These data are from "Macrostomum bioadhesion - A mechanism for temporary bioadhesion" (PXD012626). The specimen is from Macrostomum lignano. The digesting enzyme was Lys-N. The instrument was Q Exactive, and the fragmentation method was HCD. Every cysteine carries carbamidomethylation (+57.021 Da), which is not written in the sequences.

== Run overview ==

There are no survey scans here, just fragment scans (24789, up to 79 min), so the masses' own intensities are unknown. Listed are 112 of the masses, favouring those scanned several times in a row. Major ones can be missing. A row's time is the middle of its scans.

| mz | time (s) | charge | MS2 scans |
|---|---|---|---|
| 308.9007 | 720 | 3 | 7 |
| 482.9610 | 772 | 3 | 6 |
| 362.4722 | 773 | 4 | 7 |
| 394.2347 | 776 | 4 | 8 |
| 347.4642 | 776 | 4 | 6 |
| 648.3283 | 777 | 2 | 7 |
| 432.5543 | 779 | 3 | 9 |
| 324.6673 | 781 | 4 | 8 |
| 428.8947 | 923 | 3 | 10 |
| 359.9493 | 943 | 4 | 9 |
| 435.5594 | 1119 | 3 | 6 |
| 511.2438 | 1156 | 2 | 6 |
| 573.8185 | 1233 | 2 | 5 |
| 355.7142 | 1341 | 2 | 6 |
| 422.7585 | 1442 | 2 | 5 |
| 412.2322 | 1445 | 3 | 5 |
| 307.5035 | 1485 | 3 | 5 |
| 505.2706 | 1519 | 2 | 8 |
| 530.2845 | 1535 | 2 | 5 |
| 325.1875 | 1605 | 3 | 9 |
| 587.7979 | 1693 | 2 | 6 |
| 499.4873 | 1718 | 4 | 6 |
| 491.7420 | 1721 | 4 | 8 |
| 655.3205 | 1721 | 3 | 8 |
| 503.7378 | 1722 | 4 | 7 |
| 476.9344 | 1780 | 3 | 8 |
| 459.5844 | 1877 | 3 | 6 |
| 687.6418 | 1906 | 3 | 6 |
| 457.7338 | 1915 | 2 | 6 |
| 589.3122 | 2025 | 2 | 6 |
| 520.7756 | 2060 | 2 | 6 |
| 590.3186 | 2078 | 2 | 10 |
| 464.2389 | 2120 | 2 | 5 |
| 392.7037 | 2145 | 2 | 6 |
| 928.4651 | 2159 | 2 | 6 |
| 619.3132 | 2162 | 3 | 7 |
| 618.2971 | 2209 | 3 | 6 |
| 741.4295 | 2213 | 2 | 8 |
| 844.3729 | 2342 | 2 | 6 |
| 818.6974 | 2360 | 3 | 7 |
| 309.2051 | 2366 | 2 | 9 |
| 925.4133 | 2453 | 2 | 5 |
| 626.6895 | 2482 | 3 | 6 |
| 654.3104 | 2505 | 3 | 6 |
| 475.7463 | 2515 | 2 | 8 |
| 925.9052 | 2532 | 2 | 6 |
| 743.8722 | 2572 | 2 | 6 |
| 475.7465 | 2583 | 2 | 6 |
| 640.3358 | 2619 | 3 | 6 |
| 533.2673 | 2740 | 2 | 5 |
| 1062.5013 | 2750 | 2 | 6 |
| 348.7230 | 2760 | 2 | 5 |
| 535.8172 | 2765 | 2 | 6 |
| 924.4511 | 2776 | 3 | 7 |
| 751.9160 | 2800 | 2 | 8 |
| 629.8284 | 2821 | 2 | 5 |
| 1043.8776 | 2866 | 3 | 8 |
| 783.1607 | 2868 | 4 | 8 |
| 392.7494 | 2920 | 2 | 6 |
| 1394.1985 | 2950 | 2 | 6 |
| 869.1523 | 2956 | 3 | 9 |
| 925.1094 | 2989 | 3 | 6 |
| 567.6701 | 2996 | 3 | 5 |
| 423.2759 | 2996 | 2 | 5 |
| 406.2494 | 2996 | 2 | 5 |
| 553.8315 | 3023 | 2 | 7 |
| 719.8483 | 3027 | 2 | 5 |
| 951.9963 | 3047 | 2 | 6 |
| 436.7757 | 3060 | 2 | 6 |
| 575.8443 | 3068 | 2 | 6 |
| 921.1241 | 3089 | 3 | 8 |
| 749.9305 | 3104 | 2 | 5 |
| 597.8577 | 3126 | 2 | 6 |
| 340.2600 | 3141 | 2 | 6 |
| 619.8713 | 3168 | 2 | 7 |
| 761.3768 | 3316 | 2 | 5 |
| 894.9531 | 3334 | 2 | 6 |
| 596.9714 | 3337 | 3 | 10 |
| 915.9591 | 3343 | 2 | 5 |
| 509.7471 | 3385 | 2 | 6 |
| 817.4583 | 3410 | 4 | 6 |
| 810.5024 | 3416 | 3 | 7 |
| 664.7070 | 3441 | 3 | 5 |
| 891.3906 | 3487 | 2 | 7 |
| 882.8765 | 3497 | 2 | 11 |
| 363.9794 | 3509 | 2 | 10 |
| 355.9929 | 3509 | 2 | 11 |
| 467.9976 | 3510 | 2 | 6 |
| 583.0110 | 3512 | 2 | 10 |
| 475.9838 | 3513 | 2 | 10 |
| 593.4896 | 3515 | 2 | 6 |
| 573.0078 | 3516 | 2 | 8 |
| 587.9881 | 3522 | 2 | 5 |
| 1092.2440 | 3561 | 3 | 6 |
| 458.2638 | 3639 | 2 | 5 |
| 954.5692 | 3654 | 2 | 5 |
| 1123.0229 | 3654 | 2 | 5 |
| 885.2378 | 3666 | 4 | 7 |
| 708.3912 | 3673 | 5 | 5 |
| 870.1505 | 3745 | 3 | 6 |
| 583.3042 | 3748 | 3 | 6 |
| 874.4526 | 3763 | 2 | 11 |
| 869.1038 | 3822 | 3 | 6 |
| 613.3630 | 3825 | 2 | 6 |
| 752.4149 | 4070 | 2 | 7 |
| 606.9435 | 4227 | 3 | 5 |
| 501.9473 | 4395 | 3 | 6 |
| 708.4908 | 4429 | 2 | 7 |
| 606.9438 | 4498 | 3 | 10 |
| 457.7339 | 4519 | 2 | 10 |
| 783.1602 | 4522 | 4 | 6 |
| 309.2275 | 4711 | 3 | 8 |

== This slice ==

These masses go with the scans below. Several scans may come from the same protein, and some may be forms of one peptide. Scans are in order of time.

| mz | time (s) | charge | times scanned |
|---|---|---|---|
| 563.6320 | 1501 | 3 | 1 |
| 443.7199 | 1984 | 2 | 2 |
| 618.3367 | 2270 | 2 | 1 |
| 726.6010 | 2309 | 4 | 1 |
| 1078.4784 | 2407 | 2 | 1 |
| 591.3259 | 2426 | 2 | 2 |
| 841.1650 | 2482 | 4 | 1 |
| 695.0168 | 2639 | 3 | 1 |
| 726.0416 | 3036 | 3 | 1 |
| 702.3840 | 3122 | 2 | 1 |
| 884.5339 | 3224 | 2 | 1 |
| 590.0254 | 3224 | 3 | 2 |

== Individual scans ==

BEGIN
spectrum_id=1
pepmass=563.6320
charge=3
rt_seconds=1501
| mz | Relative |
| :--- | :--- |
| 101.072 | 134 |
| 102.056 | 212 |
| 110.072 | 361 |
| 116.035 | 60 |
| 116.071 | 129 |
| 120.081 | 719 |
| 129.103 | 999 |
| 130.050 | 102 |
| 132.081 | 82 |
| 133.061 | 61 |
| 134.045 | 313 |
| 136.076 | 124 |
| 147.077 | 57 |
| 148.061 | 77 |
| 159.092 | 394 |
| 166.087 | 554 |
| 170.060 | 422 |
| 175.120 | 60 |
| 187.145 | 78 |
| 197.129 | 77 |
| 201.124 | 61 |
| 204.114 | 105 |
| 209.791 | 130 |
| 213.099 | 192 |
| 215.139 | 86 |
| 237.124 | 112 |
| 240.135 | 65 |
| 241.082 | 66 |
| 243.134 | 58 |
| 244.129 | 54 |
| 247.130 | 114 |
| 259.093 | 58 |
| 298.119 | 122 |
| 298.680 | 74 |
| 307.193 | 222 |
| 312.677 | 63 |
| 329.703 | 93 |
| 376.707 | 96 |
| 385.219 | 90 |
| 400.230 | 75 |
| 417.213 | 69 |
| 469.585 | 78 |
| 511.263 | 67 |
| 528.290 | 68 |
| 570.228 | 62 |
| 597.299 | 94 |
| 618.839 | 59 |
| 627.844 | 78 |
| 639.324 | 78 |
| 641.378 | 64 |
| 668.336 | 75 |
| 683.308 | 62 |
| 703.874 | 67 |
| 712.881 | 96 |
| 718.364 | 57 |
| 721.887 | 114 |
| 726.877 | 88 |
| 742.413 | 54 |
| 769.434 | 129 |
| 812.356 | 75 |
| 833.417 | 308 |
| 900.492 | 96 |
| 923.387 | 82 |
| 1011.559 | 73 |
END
Peptide matches:
1) KRDQLQIEKDSTLD: 0.99
From: Ubiquitin carboxyl-terminal hydrolase (A0A1I8HFY2)
Peak annotations:
imm. Q: 101.072
imm. E: 102.056
y1-H2O: 116.035
y1: 134.045
y2: 247.130
b5-NH3++: 312.677
b6-NH3++: 376.707
b6++: 385.219
b3: 400.230
b4-NH3: 511.263
b4: 528.290
b10-H2O++: 618.839
b10++: 627.844
b5: 641.378
b12-H2O++: 712.881
b12++: 721.887
b6: 769.434
b8: 1011.559

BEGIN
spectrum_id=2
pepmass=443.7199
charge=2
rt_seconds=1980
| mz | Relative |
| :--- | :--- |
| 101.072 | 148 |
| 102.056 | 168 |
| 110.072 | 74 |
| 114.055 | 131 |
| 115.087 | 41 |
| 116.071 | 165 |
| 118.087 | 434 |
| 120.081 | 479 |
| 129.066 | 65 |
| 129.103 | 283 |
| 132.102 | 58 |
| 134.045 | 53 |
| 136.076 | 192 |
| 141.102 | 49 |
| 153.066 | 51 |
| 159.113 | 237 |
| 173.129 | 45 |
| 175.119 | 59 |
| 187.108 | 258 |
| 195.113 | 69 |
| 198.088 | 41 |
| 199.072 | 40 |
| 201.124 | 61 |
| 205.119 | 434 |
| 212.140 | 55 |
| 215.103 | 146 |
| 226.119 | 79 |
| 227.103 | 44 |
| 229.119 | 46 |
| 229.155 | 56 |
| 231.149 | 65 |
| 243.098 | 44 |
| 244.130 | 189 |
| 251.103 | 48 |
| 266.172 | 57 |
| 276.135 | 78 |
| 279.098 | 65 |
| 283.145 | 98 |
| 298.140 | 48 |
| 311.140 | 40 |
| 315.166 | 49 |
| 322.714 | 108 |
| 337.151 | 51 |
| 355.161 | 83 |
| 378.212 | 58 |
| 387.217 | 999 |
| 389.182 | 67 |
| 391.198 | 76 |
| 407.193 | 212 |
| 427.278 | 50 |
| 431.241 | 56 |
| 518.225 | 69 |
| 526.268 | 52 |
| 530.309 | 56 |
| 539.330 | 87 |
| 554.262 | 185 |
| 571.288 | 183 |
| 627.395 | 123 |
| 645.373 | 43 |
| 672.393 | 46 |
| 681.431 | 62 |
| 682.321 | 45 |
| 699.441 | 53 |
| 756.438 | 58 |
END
Peptide matches:
1) KDYFQSV: 0.90
From: Thioredoxin peroxidase (BOX15_Mlig001693g3, A0A267DZ29)
Peak annotations:
imm. Q: 101.072
y1: 118.087
imm. F: 120.081
imm. Y: 136.076
y2-H2O: 187.108
y2: 205.119
b2-H2O: 226.119
b2-NH3: 227.103
b2: 244.130
y3-H2O: 315.166
b3-H2O: 389.182
b3: 407.193
a4: 526.268
b4: 554.262
b5: 682.321

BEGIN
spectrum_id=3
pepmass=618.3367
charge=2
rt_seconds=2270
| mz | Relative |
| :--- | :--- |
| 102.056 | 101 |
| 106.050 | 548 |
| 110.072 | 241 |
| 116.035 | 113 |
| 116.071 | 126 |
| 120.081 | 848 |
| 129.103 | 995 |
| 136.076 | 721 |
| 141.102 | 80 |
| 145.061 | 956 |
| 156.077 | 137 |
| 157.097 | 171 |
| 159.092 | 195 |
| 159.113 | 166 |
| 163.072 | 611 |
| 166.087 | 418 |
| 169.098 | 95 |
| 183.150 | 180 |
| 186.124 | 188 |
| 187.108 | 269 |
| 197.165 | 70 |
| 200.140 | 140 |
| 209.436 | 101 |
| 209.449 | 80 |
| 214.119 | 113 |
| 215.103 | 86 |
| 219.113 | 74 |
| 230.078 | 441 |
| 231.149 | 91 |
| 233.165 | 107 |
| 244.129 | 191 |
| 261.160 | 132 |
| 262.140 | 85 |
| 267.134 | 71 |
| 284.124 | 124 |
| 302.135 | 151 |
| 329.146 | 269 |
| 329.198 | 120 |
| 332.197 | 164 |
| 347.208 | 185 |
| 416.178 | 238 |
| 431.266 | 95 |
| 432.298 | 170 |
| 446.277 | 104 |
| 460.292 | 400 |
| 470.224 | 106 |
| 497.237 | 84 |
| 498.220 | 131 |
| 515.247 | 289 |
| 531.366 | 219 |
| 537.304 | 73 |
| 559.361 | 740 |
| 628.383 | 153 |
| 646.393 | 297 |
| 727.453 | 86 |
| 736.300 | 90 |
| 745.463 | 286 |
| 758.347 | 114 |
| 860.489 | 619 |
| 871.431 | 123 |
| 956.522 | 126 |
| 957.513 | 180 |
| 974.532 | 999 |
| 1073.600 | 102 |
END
Peptide matches:
1) KAFIVSVDNVGS: 0.99
From: 60S acidic ribosomal protein P0 (A0A1I8IMU8)
Peak annotations:
y1: 106.050
imm. F: 120.081
internal-VG-CO: 129.103
y2-H2O: 145.061
internal-VG: 157.097
internal-VS-CO: 159.113
y2: 163.072
internal-VS-H2O: 169.098
internal-NV-CO: 186.124
internal-VS: 187.108
b2: 200.140
internal-NV: 214.119
internal-VD: 215.103
internal-AF: 219.113
internal-DN: 230.078
internal-FI-CO: 233.165
y3-H2O: 244.129
internal-FI: 261.160
y3: 262.140
internal-SVD-H2O: 284.124
internal-SVD: 302.135
internal-VDN: 329.146
b3-H2O: 329.198
internal-AFI: 332.197
b3: 347.208
internal-SVDN: 416.178
internal-AFIV: 431.266
a4: 432.298
b4: 460.292
a5: 531.366
b10++: 537.304
b5: 559.361
b6-H2O: 628.383
b6: 646.393
b7-H2O: 727.453
b7: 745.463
b8: 860.489
b9-H2O: 956.522
b9-NH3: 957.513
b9: 974.532
b10: 1073.600

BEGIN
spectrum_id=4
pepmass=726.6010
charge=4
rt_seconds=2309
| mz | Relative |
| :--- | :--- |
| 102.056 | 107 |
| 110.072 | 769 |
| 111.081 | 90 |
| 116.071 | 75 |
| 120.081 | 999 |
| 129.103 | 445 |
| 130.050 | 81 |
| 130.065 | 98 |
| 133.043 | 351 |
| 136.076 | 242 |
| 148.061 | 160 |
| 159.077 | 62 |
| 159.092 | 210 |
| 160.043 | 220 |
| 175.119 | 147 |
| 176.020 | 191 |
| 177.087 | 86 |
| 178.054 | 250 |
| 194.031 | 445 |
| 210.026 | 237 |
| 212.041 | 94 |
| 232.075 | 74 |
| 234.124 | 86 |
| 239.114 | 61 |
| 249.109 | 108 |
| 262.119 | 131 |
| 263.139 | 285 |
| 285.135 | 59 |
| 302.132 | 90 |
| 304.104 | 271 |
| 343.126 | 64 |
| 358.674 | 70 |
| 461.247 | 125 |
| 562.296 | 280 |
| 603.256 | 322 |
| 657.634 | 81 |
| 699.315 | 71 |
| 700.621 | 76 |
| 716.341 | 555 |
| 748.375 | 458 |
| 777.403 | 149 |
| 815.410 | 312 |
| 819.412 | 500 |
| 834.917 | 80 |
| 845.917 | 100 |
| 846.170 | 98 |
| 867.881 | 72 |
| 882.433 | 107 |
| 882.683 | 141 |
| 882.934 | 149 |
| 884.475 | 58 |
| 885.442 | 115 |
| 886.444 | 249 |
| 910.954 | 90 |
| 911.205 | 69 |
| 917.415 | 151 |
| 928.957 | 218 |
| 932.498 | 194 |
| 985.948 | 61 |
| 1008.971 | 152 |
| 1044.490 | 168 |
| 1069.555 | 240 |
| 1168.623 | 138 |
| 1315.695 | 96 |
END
Peptide matches:
1) KANCELVACSTDTHFVHLAWTNTAR picked at isotope +1: 0.99
From: Thioredoxin peroxidase (BOX15_Mlig001693g3, A0A267DZ29)
Peak annotations:
imm. E: 102.056
imm. H: 110.072
imm. F: 120.081
imm. C(cam): 133.043
imm. W: 159.092
y1: 175.119
internal-AC: 232.075
internal-TH: 239.114
internal-HF: 285.135
b5++: 302.132
b6++: 358.674
y4: 461.247
y5: 562.296
b5: 603.256
b17+++: 657.634
b6-NH3: 699.315
b6: 716.341
y6: 748.375
y13++: 777.403
b7: 815.410
y7: 819.412
y14++: 834.917
b15++: 867.881
y15++: 885.442
b8: 886.444
b16++: 917.415
y16++: 928.957
y8: 932.498
b17++: 985.948
y17++: 1008.971
y18++: 1044.490
y9: 1069.555
y10: 1168.623
y11: 1315.695

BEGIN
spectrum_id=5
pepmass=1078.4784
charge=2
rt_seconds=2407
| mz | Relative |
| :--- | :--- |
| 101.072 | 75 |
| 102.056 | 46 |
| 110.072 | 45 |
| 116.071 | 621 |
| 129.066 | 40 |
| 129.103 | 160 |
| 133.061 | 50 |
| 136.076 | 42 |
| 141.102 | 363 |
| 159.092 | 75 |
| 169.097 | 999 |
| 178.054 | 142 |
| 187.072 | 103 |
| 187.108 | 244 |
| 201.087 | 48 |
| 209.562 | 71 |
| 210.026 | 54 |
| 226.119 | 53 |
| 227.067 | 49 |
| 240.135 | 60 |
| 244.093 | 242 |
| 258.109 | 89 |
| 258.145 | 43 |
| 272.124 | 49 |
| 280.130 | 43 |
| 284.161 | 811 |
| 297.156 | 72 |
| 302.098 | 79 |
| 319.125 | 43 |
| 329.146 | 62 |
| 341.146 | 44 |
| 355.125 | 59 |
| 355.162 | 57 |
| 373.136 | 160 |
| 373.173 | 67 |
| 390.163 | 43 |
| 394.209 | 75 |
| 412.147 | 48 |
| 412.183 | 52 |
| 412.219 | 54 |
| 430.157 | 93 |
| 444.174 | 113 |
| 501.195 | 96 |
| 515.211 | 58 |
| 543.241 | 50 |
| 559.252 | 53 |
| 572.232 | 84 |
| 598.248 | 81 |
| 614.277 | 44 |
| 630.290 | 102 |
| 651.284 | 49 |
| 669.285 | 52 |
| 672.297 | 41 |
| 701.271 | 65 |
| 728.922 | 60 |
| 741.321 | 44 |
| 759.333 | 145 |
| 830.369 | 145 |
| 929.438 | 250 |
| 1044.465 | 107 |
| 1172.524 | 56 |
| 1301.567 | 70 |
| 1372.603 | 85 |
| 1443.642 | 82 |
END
Peptide matches:
1) KEDWAEAVDQEAAGEDQPAP: 0.99
From: Hyaluronan/mRNA-binding protein domain-containing protein (BOX15_Mlig000508g3, A0A267FZQ0)
Peak annotations:
imm. Q: 101.072
imm. E: 102.056
y1: 116.071
internal-AG: 129.066
imm. W: 159.092
y2-H2O: 169.097
internal-GE: 187.072
y2: 187.108
internal-AE: 201.087
internal-QP: 226.119
b2-H2O: 240.135
internal-DQ: 244.093
internal-QE: 258.109
b2: 258.145
internal-AEA: 272.124
y3: 284.161
internal-QPA: 297.156
internal-GED: 302.098
internal-QEA: 329.146
internal-DQP: 341.146
internal-DQE-H2O: 355.125
b3-H2O: 355.162
internal-DQE: 373.136
b3: 373.173
y4-H2O: 394.209
internal-DQPA: 412.183
y4: 412.219
internal-GEDQ: 430.157
internal-DQEA: 444.174
b4: 559.252
b5: 630.290
b11++: 651.284
b6-H2O: 741.321
b6: 759.333
b7: 830.369
b8: 929.438
b9: 1044.465
b10: 1172.524
b11: 1301.567
b12: 1372.603
b13: 1443.642

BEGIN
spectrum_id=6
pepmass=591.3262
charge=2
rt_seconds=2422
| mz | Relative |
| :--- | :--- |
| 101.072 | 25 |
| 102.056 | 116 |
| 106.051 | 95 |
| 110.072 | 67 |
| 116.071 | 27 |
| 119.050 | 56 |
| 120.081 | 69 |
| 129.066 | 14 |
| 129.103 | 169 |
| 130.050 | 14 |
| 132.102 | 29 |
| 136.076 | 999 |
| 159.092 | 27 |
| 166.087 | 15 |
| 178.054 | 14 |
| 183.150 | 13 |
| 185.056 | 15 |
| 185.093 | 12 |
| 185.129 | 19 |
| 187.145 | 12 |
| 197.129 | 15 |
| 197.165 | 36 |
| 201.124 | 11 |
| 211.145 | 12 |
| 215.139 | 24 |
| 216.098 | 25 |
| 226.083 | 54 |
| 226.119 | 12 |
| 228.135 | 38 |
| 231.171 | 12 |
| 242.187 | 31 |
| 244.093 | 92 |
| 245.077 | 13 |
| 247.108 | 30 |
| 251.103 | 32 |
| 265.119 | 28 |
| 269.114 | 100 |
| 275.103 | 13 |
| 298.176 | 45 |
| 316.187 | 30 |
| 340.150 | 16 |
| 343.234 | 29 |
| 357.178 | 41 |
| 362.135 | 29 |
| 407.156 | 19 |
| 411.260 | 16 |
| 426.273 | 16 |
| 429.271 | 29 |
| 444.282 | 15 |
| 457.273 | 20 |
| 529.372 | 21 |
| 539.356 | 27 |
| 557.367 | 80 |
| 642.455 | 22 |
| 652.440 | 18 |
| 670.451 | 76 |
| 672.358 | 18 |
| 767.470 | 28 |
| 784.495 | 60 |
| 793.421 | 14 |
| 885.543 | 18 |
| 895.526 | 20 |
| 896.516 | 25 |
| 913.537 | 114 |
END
Peptide matches:
1) KLTTLLNEYS: 0.99
From: 60S acidic ribosomal protein P0 (A0A1I8IMU8)
Peak annotations:
imm. E: 102.056
y1: 106.051
imm. Y: 136.076
internal-LT-CO: 187.145
internal-LT-H2O: 197.129
internal-LT: 215.139
internal-NE-CO: 216.098
internal-NE-H2O: 226.083
internal-LN: 228.135
b2: 242.187
internal-NE: 244.093
y2-H2O: 251.103
y2: 269.114
internal-LTT-H2O: 298.176
internal-LTT: 316.187
b3: 343.234
internal-LNE: 357.178
internal-NEY: 407.156
b4-H2O: 426.273
internal-LTTL: 429.271
b4: 444.282
b8++: 457.273
a5: 529.372
b5-H2O: 539.356
b5: 557.367
a6: 642.455
b6-H2O: 652.440
b6: 670.451
b7-NH3: 767.470
b7: 784.495
a8: 885.543
b8-H2O: 895.526
b8-NH3: 896.516
b8: 913.537

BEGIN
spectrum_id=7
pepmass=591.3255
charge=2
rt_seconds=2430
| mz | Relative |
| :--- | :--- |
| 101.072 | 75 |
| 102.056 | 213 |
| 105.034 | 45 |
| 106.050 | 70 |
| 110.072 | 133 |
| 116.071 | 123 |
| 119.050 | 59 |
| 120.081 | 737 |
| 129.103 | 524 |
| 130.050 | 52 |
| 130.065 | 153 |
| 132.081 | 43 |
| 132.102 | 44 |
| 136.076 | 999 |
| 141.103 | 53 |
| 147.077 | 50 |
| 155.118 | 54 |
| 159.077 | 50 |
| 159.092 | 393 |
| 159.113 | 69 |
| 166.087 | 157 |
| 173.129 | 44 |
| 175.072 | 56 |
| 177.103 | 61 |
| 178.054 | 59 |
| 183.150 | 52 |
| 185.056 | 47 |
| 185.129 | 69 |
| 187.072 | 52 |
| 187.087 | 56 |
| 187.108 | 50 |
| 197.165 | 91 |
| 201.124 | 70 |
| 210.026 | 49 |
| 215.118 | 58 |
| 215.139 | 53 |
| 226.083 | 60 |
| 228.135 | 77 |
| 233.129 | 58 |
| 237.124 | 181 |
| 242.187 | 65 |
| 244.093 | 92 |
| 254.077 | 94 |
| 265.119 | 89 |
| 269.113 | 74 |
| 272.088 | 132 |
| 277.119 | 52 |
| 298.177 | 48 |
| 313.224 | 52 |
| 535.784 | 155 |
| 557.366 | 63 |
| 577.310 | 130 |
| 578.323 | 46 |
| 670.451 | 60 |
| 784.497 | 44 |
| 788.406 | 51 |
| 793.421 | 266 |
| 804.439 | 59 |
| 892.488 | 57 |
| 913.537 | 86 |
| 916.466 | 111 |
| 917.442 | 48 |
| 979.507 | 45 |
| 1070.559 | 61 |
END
Same precursor as scan 6 and at about the same time. Recurring here: that scan's b2, b5, b6, b7, b8, y1 and y2.
Peptide matches:
1) KLTTLLNEYS: 0.99
From: 60S acidic ribosomal protein P0 (A0A1I8IMU8)
Peak annotations:
imm. E: 102.056
y1: 106.050
imm. Y: 136.076
b2: 242.187
y2: 269.113
b5: 557.366
b6: 670.451
b7: 784.497
b8: 913.537

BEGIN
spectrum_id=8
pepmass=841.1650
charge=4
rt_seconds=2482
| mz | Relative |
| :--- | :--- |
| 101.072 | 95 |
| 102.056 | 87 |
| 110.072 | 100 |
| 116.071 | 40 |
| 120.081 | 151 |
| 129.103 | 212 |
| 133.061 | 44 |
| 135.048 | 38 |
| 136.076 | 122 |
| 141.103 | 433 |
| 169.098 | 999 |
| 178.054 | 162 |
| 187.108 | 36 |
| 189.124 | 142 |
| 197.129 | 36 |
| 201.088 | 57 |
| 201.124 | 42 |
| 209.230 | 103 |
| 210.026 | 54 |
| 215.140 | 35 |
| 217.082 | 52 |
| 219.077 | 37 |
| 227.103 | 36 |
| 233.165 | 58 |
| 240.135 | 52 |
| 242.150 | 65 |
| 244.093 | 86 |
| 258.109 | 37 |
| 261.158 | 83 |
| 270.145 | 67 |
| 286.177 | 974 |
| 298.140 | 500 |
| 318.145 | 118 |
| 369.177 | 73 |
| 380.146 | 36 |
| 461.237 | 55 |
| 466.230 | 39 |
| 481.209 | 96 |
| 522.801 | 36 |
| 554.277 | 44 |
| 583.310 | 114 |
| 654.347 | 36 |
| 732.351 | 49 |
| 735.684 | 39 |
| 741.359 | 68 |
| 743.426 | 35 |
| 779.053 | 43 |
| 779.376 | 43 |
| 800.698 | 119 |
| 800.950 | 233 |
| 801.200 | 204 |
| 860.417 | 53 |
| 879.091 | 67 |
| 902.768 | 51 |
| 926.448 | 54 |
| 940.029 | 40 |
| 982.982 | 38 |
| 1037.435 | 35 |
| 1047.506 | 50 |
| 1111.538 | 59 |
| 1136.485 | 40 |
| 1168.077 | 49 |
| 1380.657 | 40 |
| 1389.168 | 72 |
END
Peptide matches:
1) KREGAGAHNWGTVKDDLEEQLQDGAAPAEPAV picked at isotope +2: 0.90
From: Hyaluronan/mRNA-binding protein domain-containing protein (BOX15_Mlig000508g3, A0A267FZQ0)
Peak annotations:
imm. Q: 101.072
imm. E: 102.056
imm. H: 110.072
y2: 189.124
internal-AAP: 240.135
internal-DGA: 244.093
internal-EGA: 258.109
y3: 286.177
internal-PAE: 298.140
internal-APAE: 369.177
b9++: 461.237
internal-PAEPA: 466.230
b10++: 554.277
y6: 583.310
y7: 654.347
b20+++: 741.359
b21+++: 779.053
b24+++: 879.091
b25+++: 902.768
b26+++: 926.448
b18++: 982.982
b19++: 1047.506
b20++: 1111.538
b21++: 1168.077
b26-NH3++: 1380.657
b26++: 1389.168

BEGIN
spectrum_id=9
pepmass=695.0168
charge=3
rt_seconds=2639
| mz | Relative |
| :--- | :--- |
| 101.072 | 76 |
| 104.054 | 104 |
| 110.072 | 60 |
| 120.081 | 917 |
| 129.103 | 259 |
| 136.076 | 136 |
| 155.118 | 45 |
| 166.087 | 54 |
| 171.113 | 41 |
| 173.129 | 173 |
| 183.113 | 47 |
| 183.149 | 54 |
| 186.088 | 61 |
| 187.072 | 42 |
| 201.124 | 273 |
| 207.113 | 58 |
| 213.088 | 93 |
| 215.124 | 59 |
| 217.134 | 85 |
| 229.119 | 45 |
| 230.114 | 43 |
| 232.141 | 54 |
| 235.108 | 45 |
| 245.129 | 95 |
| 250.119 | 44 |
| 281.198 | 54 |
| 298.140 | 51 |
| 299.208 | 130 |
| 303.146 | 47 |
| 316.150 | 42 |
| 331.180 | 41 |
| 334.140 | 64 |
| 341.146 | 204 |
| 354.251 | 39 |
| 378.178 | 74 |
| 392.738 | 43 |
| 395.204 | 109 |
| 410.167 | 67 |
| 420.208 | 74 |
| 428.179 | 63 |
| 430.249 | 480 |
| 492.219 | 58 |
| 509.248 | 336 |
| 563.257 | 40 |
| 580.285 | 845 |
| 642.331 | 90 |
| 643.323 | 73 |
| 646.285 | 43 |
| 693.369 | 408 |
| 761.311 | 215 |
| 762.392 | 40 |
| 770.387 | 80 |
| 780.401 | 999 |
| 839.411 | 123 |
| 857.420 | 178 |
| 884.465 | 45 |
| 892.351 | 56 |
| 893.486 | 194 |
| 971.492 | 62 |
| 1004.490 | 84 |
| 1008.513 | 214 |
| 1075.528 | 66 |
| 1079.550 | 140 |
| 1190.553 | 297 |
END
Peptide matches:
1) KAVMPDQSFADISLANYRG: 0.99
From: Thioredoxin peroxidase (BOX15_Mlig001693g3, A0A267DZ29)
Peak annotations:
imm. Q: 101.072
imm. M: 104.054
imm. F: 120.081
imm. Y: 136.076
internal-AV: 171.113
internal-IS-CO: 173.129
b2-NH3: 183.113
internal-AN: 186.088
internal-AD: 187.072
internal-IS: 201.124
b4-NH3++: 207.113
internal-PD: 213.088
internal-DI: 229.119
y2: 232.141
internal-SF: 235.108
b3-H2O: 281.198
internal-DIS-H2O: 298.140
b3: 299.208
internal-DIS: 316.150
internal-FAD: 334.140
internal-PDQ: 341.146
y3-NH3: 378.178
y3: 395.204
b8-H2O++: 420.208
internal-PDQS: 428.179
b4: 430.249
y4-NH3: 492.219
y4: 509.248
y5-NH3: 563.257
y5: 580.285
b6: 642.331
b12-H2O++: 643.323
internal-PDQSFA: 646.285
y6: 693.369
y7-H2O: 762.392
b7: 770.387
y7: 780.401
b8-H2O: 839.411
b8: 857.420
y8: 893.486
b9: 1004.490
y9: 1008.513
b10: 1075.528
y10: 1079.550
b11: 1190.553

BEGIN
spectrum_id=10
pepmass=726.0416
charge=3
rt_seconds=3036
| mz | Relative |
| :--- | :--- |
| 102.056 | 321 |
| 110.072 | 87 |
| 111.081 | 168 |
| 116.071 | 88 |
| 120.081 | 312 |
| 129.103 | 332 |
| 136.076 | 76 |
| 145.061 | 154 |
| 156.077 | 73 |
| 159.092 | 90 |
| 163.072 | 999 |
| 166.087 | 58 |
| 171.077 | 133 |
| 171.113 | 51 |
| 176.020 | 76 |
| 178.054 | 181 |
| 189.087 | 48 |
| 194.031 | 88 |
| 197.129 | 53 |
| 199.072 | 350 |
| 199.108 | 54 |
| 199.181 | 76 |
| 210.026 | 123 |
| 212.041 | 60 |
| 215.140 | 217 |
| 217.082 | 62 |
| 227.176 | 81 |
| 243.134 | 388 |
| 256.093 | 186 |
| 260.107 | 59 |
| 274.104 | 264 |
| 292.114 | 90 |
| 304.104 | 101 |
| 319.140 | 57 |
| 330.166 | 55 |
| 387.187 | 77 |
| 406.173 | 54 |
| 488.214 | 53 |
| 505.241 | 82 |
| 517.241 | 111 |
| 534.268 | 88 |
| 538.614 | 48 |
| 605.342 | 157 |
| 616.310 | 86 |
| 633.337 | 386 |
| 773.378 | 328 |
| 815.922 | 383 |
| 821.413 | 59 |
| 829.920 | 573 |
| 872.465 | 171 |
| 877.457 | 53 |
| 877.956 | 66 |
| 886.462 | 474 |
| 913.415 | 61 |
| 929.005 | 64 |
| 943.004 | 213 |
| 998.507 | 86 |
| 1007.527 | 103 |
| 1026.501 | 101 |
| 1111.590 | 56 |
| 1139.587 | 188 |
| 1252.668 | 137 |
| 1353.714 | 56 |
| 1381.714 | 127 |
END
Peptide matches:
1) KSGFNVPTEEWRNIILESG: 0.90
From: UspA domain-containing protein (BOX15_Mlig016470g1, A0A267FNF3)
Peak annotations:
imm. E: 102.056
imm. F: 120.081
y2-H2O: 145.061
imm. W: 159.092
y2: 163.072
internal-ES-CO: 189.087
internal-VP: 197.129
internal-ES-H2O: 199.072
b2-NH3: 199.108
internal-II-CO: 199.181
internal-LE-CO: 215.140
internal-ES: 217.082
internal-II: 227.176
internal-LE: 243.134
y3-H2O: 274.104
y3: 292.114
internal-GFN: 319.140
internal-LES: 330.166
y4-H2O: 387.187
internal-SGFN: 406.173
b5-NH3: 517.241
b5: 534.268
a6: 605.342
b6-NH3: 616.310
b6: 633.337
b13++: 773.378
b14-NH3++: 821.413
b14++: 829.920
b15-H2O++: 877.457
b15-NH3++: 877.956
b15++: 886.462
b16++: 943.004
b17++: 1007.527

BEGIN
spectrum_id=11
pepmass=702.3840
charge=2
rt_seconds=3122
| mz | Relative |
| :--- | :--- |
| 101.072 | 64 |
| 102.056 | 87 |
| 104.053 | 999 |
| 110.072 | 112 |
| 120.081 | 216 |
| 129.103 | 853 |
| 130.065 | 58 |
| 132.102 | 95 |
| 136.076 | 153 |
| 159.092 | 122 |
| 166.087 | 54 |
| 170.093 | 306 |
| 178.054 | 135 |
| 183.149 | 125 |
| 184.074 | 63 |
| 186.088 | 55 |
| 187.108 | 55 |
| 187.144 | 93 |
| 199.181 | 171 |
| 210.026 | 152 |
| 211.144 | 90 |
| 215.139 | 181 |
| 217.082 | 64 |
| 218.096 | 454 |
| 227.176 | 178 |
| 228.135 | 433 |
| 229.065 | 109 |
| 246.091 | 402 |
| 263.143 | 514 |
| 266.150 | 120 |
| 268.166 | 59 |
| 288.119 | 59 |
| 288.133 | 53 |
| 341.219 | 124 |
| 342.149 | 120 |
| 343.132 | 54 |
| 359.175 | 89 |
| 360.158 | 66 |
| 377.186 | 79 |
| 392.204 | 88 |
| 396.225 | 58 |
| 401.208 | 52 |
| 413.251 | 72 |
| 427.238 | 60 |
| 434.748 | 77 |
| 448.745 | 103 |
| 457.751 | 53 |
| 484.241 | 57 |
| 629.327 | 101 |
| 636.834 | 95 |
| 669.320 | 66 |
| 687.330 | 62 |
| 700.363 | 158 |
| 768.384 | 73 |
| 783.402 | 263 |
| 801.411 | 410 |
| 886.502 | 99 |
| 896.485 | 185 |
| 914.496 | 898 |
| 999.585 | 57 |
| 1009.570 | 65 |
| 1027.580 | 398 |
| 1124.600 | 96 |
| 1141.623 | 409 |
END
Peptide matches:
1) KVGQSEATLLNML: 0.99
From: 60S acidic ribosomal protein P0 (A0A1I8IMU8)
Peak annotations:
imm. Q: 101.072
imm. E: 102.056
imm. M: 104.053
y1: 132.102
internal-GQ: 186.088
internal-TL-CO: 187.144
internal-LL-CO: 199.181
b2-NH3: 211.144
internal-TL: 215.139
internal-SE: 217.082
internal-NM-CO: 218.096
internal-LL: 227.176
internal-LN: 228.135
internal-NM: 246.091
y2: 263.143
b3-NH3: 268.166
internal-SEA: 288.119
internal-LLN: 341.219
y3-H2O: 359.175
y3-NH3: 360.158
y3: 377.186
b8-H2O++: 392.204
b4-NH3: 396.225
b8++: 401.208
b4: 413.251
b9-H2O++: 448.745
b9++: 457.751
b6: 629.327
b12++: 636.834
b7: 700.363
b8-H2O: 783.402
b8: 801.411
a9: 886.502
b9-H2O: 896.485
b9: 914.496
a10: 999.585
b10-H2O: 1009.570
b10: 1027.580
b11-NH3: 1124.600
b11: 1141.623

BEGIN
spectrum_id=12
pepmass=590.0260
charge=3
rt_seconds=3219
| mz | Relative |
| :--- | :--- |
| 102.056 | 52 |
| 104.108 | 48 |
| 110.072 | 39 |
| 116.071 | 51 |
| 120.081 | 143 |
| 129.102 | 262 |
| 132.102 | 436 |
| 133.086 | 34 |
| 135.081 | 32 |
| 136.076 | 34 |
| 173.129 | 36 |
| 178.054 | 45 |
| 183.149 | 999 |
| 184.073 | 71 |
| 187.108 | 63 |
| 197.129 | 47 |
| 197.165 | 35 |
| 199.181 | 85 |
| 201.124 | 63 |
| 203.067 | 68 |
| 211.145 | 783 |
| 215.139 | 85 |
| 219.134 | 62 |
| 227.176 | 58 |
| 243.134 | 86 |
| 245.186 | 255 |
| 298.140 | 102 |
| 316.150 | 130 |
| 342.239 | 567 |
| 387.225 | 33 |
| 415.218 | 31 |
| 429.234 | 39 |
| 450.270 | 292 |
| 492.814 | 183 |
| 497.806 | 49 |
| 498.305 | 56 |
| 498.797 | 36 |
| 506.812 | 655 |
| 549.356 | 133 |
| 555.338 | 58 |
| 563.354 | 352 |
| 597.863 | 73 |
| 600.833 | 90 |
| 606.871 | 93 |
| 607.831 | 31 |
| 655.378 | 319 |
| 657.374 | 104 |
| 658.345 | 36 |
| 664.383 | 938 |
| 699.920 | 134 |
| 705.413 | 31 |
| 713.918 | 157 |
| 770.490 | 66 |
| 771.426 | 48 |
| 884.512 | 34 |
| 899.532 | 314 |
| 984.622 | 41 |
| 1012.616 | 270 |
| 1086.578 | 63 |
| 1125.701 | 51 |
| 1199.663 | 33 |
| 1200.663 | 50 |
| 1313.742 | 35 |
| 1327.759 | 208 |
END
Peptide matches:
1) KITRGTIEILSDVPLI: 0.99
From: 60S acidic ribosomal protein P0 (A0A1I8IMU8)
Peak annotations:
imm. E: 102.056
y1: 132.102
internal-LS-CO: 173.129
internal-PL-CO: 183.149
internal-VP: 197.129
internal-LS: 201.124
internal-SD: 203.067
internal-PL: 211.145
internal-IT: 215.139
y2-H2O: 227.176
internal-IE: 243.134
y2: 245.186
internal-LSD-H2O: 298.140
internal-LSD: 316.150
y3: 342.239
internal-LSDV: 415.218
internal-ILSD: 429.234
b8++: 450.270
b9-H2O++: 497.806
b9-H2O++ iso1: 498.305
b9++: 506.812
b10++: 563.354
b11-H2O++: 597.863
b11++: 606.871
b12-H2O++: 655.378
b12++: 664.383
b13++: 713.918
b7: 770.490
b8: 899.532
a9: 984.622
b9: 1012.616
b10: 1125.701
b12: 1327.759

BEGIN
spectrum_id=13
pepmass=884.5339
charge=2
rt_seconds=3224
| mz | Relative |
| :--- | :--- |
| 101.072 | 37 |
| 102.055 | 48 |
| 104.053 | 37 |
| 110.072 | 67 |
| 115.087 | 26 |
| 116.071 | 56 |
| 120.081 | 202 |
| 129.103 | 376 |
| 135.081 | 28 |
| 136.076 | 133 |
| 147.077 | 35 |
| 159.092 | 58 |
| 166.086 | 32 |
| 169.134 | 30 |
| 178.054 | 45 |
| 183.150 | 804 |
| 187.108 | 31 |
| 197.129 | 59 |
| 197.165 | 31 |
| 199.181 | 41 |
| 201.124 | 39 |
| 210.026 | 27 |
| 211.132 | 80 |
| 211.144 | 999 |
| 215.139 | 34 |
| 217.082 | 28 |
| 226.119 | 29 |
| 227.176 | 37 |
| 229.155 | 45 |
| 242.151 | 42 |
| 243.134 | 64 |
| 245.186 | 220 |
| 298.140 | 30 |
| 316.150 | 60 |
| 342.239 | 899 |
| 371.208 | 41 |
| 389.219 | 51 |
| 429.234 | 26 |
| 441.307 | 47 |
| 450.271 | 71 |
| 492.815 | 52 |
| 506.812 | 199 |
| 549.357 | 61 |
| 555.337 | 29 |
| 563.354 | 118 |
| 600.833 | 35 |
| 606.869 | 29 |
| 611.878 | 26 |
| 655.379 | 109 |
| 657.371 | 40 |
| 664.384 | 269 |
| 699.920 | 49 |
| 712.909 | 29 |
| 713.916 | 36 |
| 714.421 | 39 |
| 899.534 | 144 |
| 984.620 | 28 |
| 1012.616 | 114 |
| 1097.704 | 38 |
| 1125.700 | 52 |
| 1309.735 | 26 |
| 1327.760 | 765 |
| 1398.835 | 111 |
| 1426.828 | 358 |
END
Same neutral mass as scan 12, in a different charge state and at about the same time. Recurring here: scan 12's b10, b10++, b11++, b12, b12++, b13++, y2 and y3.
Peptide matches:
1) KITRGTIEILSDVPLI: 0.90
From: 60S acidic ribosomal protein P0 (A0A1I8IMU8)
Peak annotations:
imm. E: 102.055
internal-VP-CO: 169.134
internal-PL-CO: 183.150
internal-VP: 197.129
internal-LS: 201.124
internal-PL: 211.144
internal-IT: 215.139
y2-H2O: 227.176
internal-IE: 243.134
y2: 245.186
internal-LSD-H2O: 298.140
internal-LSD: 316.150
y3: 342.239
internal-ILSD: 429.234
y4: 441.307
b8++: 450.271
b9++: 506.812
b10++: 563.354
b11++: 606.869
b12-H2O++: 655.379
b12++: 664.384
b13++: 713.916
b13++ iso1: 714.421
b8: 899.534
a9: 984.620
b9: 1012.616
a10: 1097.704
b10: 1125.700
b12: 1327.760
a13: 1398.835
b13: 1426.828

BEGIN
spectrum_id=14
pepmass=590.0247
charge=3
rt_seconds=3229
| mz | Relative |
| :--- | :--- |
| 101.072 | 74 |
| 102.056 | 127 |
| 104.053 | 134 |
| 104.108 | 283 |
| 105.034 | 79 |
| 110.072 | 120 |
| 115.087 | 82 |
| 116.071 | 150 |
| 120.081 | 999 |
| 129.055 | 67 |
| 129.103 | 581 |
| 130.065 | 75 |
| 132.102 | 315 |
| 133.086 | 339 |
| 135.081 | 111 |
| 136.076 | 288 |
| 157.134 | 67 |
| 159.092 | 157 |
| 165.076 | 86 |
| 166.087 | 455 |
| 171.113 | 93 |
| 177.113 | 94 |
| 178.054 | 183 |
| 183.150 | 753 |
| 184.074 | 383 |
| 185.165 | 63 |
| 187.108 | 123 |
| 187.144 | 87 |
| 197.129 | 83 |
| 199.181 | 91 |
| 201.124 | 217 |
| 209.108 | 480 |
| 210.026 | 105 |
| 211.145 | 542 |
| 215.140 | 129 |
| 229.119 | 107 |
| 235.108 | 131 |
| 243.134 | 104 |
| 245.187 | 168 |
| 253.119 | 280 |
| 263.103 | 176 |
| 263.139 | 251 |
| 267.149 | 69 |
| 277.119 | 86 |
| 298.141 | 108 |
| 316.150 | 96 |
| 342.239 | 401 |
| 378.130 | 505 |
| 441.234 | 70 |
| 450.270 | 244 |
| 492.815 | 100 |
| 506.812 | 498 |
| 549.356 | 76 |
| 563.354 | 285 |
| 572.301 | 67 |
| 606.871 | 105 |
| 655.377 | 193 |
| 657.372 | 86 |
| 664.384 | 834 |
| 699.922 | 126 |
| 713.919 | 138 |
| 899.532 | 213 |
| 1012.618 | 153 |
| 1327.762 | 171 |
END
Same neutral mass as scan 13, in a different charge state and at about the same time. Shared peaks include that scan's b9++, b10++, b11++, b12, b12++, b13++, y2 and y3.
Peptide matches:
1) KITRGTIEILSDVPLI: 0.99
From: 60S acidic ribosomal protein P0 (A0A1I8IMU8)
Peak annotations:
imm. E: 102.056
y1: 132.102
y2: 245.187
internal-LSD-H2O: 298.141
internal-LSD: 316.150
y3: 342.239
b8++: 450.270
b9++: 506.812
b10++: 563.354
b11++: 606.871
b12-H2O++: 655.377
b12++: 664.384
b13++: 713.919
b8: 899.532
b9: 1012.618
b12: 1327.762

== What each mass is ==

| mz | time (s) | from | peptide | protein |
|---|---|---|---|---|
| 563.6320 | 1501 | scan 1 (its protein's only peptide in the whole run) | KRDQLQIEKDSTLD | Ubiquitin carboxyl-terminal hydrolase (A0A1I8HFY2) (rests on one peptide) |
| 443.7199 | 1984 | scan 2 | KDYFQSV | Thioredoxin peroxidase (A0A267DZ29) |
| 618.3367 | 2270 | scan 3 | KAFIVSVDNVGS | 60S acidic ribosomal protein P0 (A0A1I8IMU8) |
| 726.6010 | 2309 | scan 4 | KANCELVACSTDTHFVHLAWTNTAR picked at isotope +1 | Thioredoxin peroxidase (A0A267DZ29) |
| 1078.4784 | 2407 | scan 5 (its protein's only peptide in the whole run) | KEDWAEAVDQEAAGEDQPAP | Hyaluronan/mRNA-binding protein domain-containing protein (A0A267FZQ0) (rests on one peptide) |
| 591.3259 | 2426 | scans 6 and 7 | KLTTLLNEYS | 60S acidic ribosomal protein P0 (A0A1I8IMU8) |
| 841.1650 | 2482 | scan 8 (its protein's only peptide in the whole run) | KREGAGAHNWGTVKDDLEEQLQDGAAPAEPAV picked at isotope +2 | Hyaluronan/mRNA-binding protein domain-containing protein (A0A267FZQ0) (rests on one peptide) |
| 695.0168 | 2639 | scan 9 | KAVMPDQSFADISLANYRG | Thioredoxin peroxidase (A0A267DZ29) |
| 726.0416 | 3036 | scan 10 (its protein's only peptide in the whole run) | KSGFNVPTEEWRNIILESG | UspA domain-containing protein (A0A267FNF3) (rests on one peptide) |
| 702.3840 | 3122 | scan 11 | KVGQSEATLLNML | 60S acidic ribosomal protein P0 (A0A1I8IMU8) |
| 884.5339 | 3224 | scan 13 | KITRGTIEILSDVPLI | 60S acidic ribosomal protein P0 (A0A1I8IMU8) |
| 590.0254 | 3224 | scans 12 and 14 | KITRGTIEILSDVPLI | 60S acidic ribosomal protein P0 (A0A1I8IMU8) |

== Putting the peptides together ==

- Scans 2, 4 and 9: 3 peptides of Thioredoxin peroxidase (BOX15_Mlig001693g3, A0A267DZ29). These scans cover residues 96-114, 146-170 and 270-276 of its 276 residues.
- Scans 3, 6, 7, 11, 12, 13 and 14: 4 peptides of 60S acidic ribosomal protein P0 (A0A1I8IMU8). These scans cover residues 16-37, 146-161 and 166-178 of its 315 residues.
- Scans 5 and 8: 2 peptides of Hyaluronan/mRNA-binding protein domain-containing protein (BOX15_Mlig000508g3, A0A267FZQ0). These scans cover residues 314-365 of its 514 residues.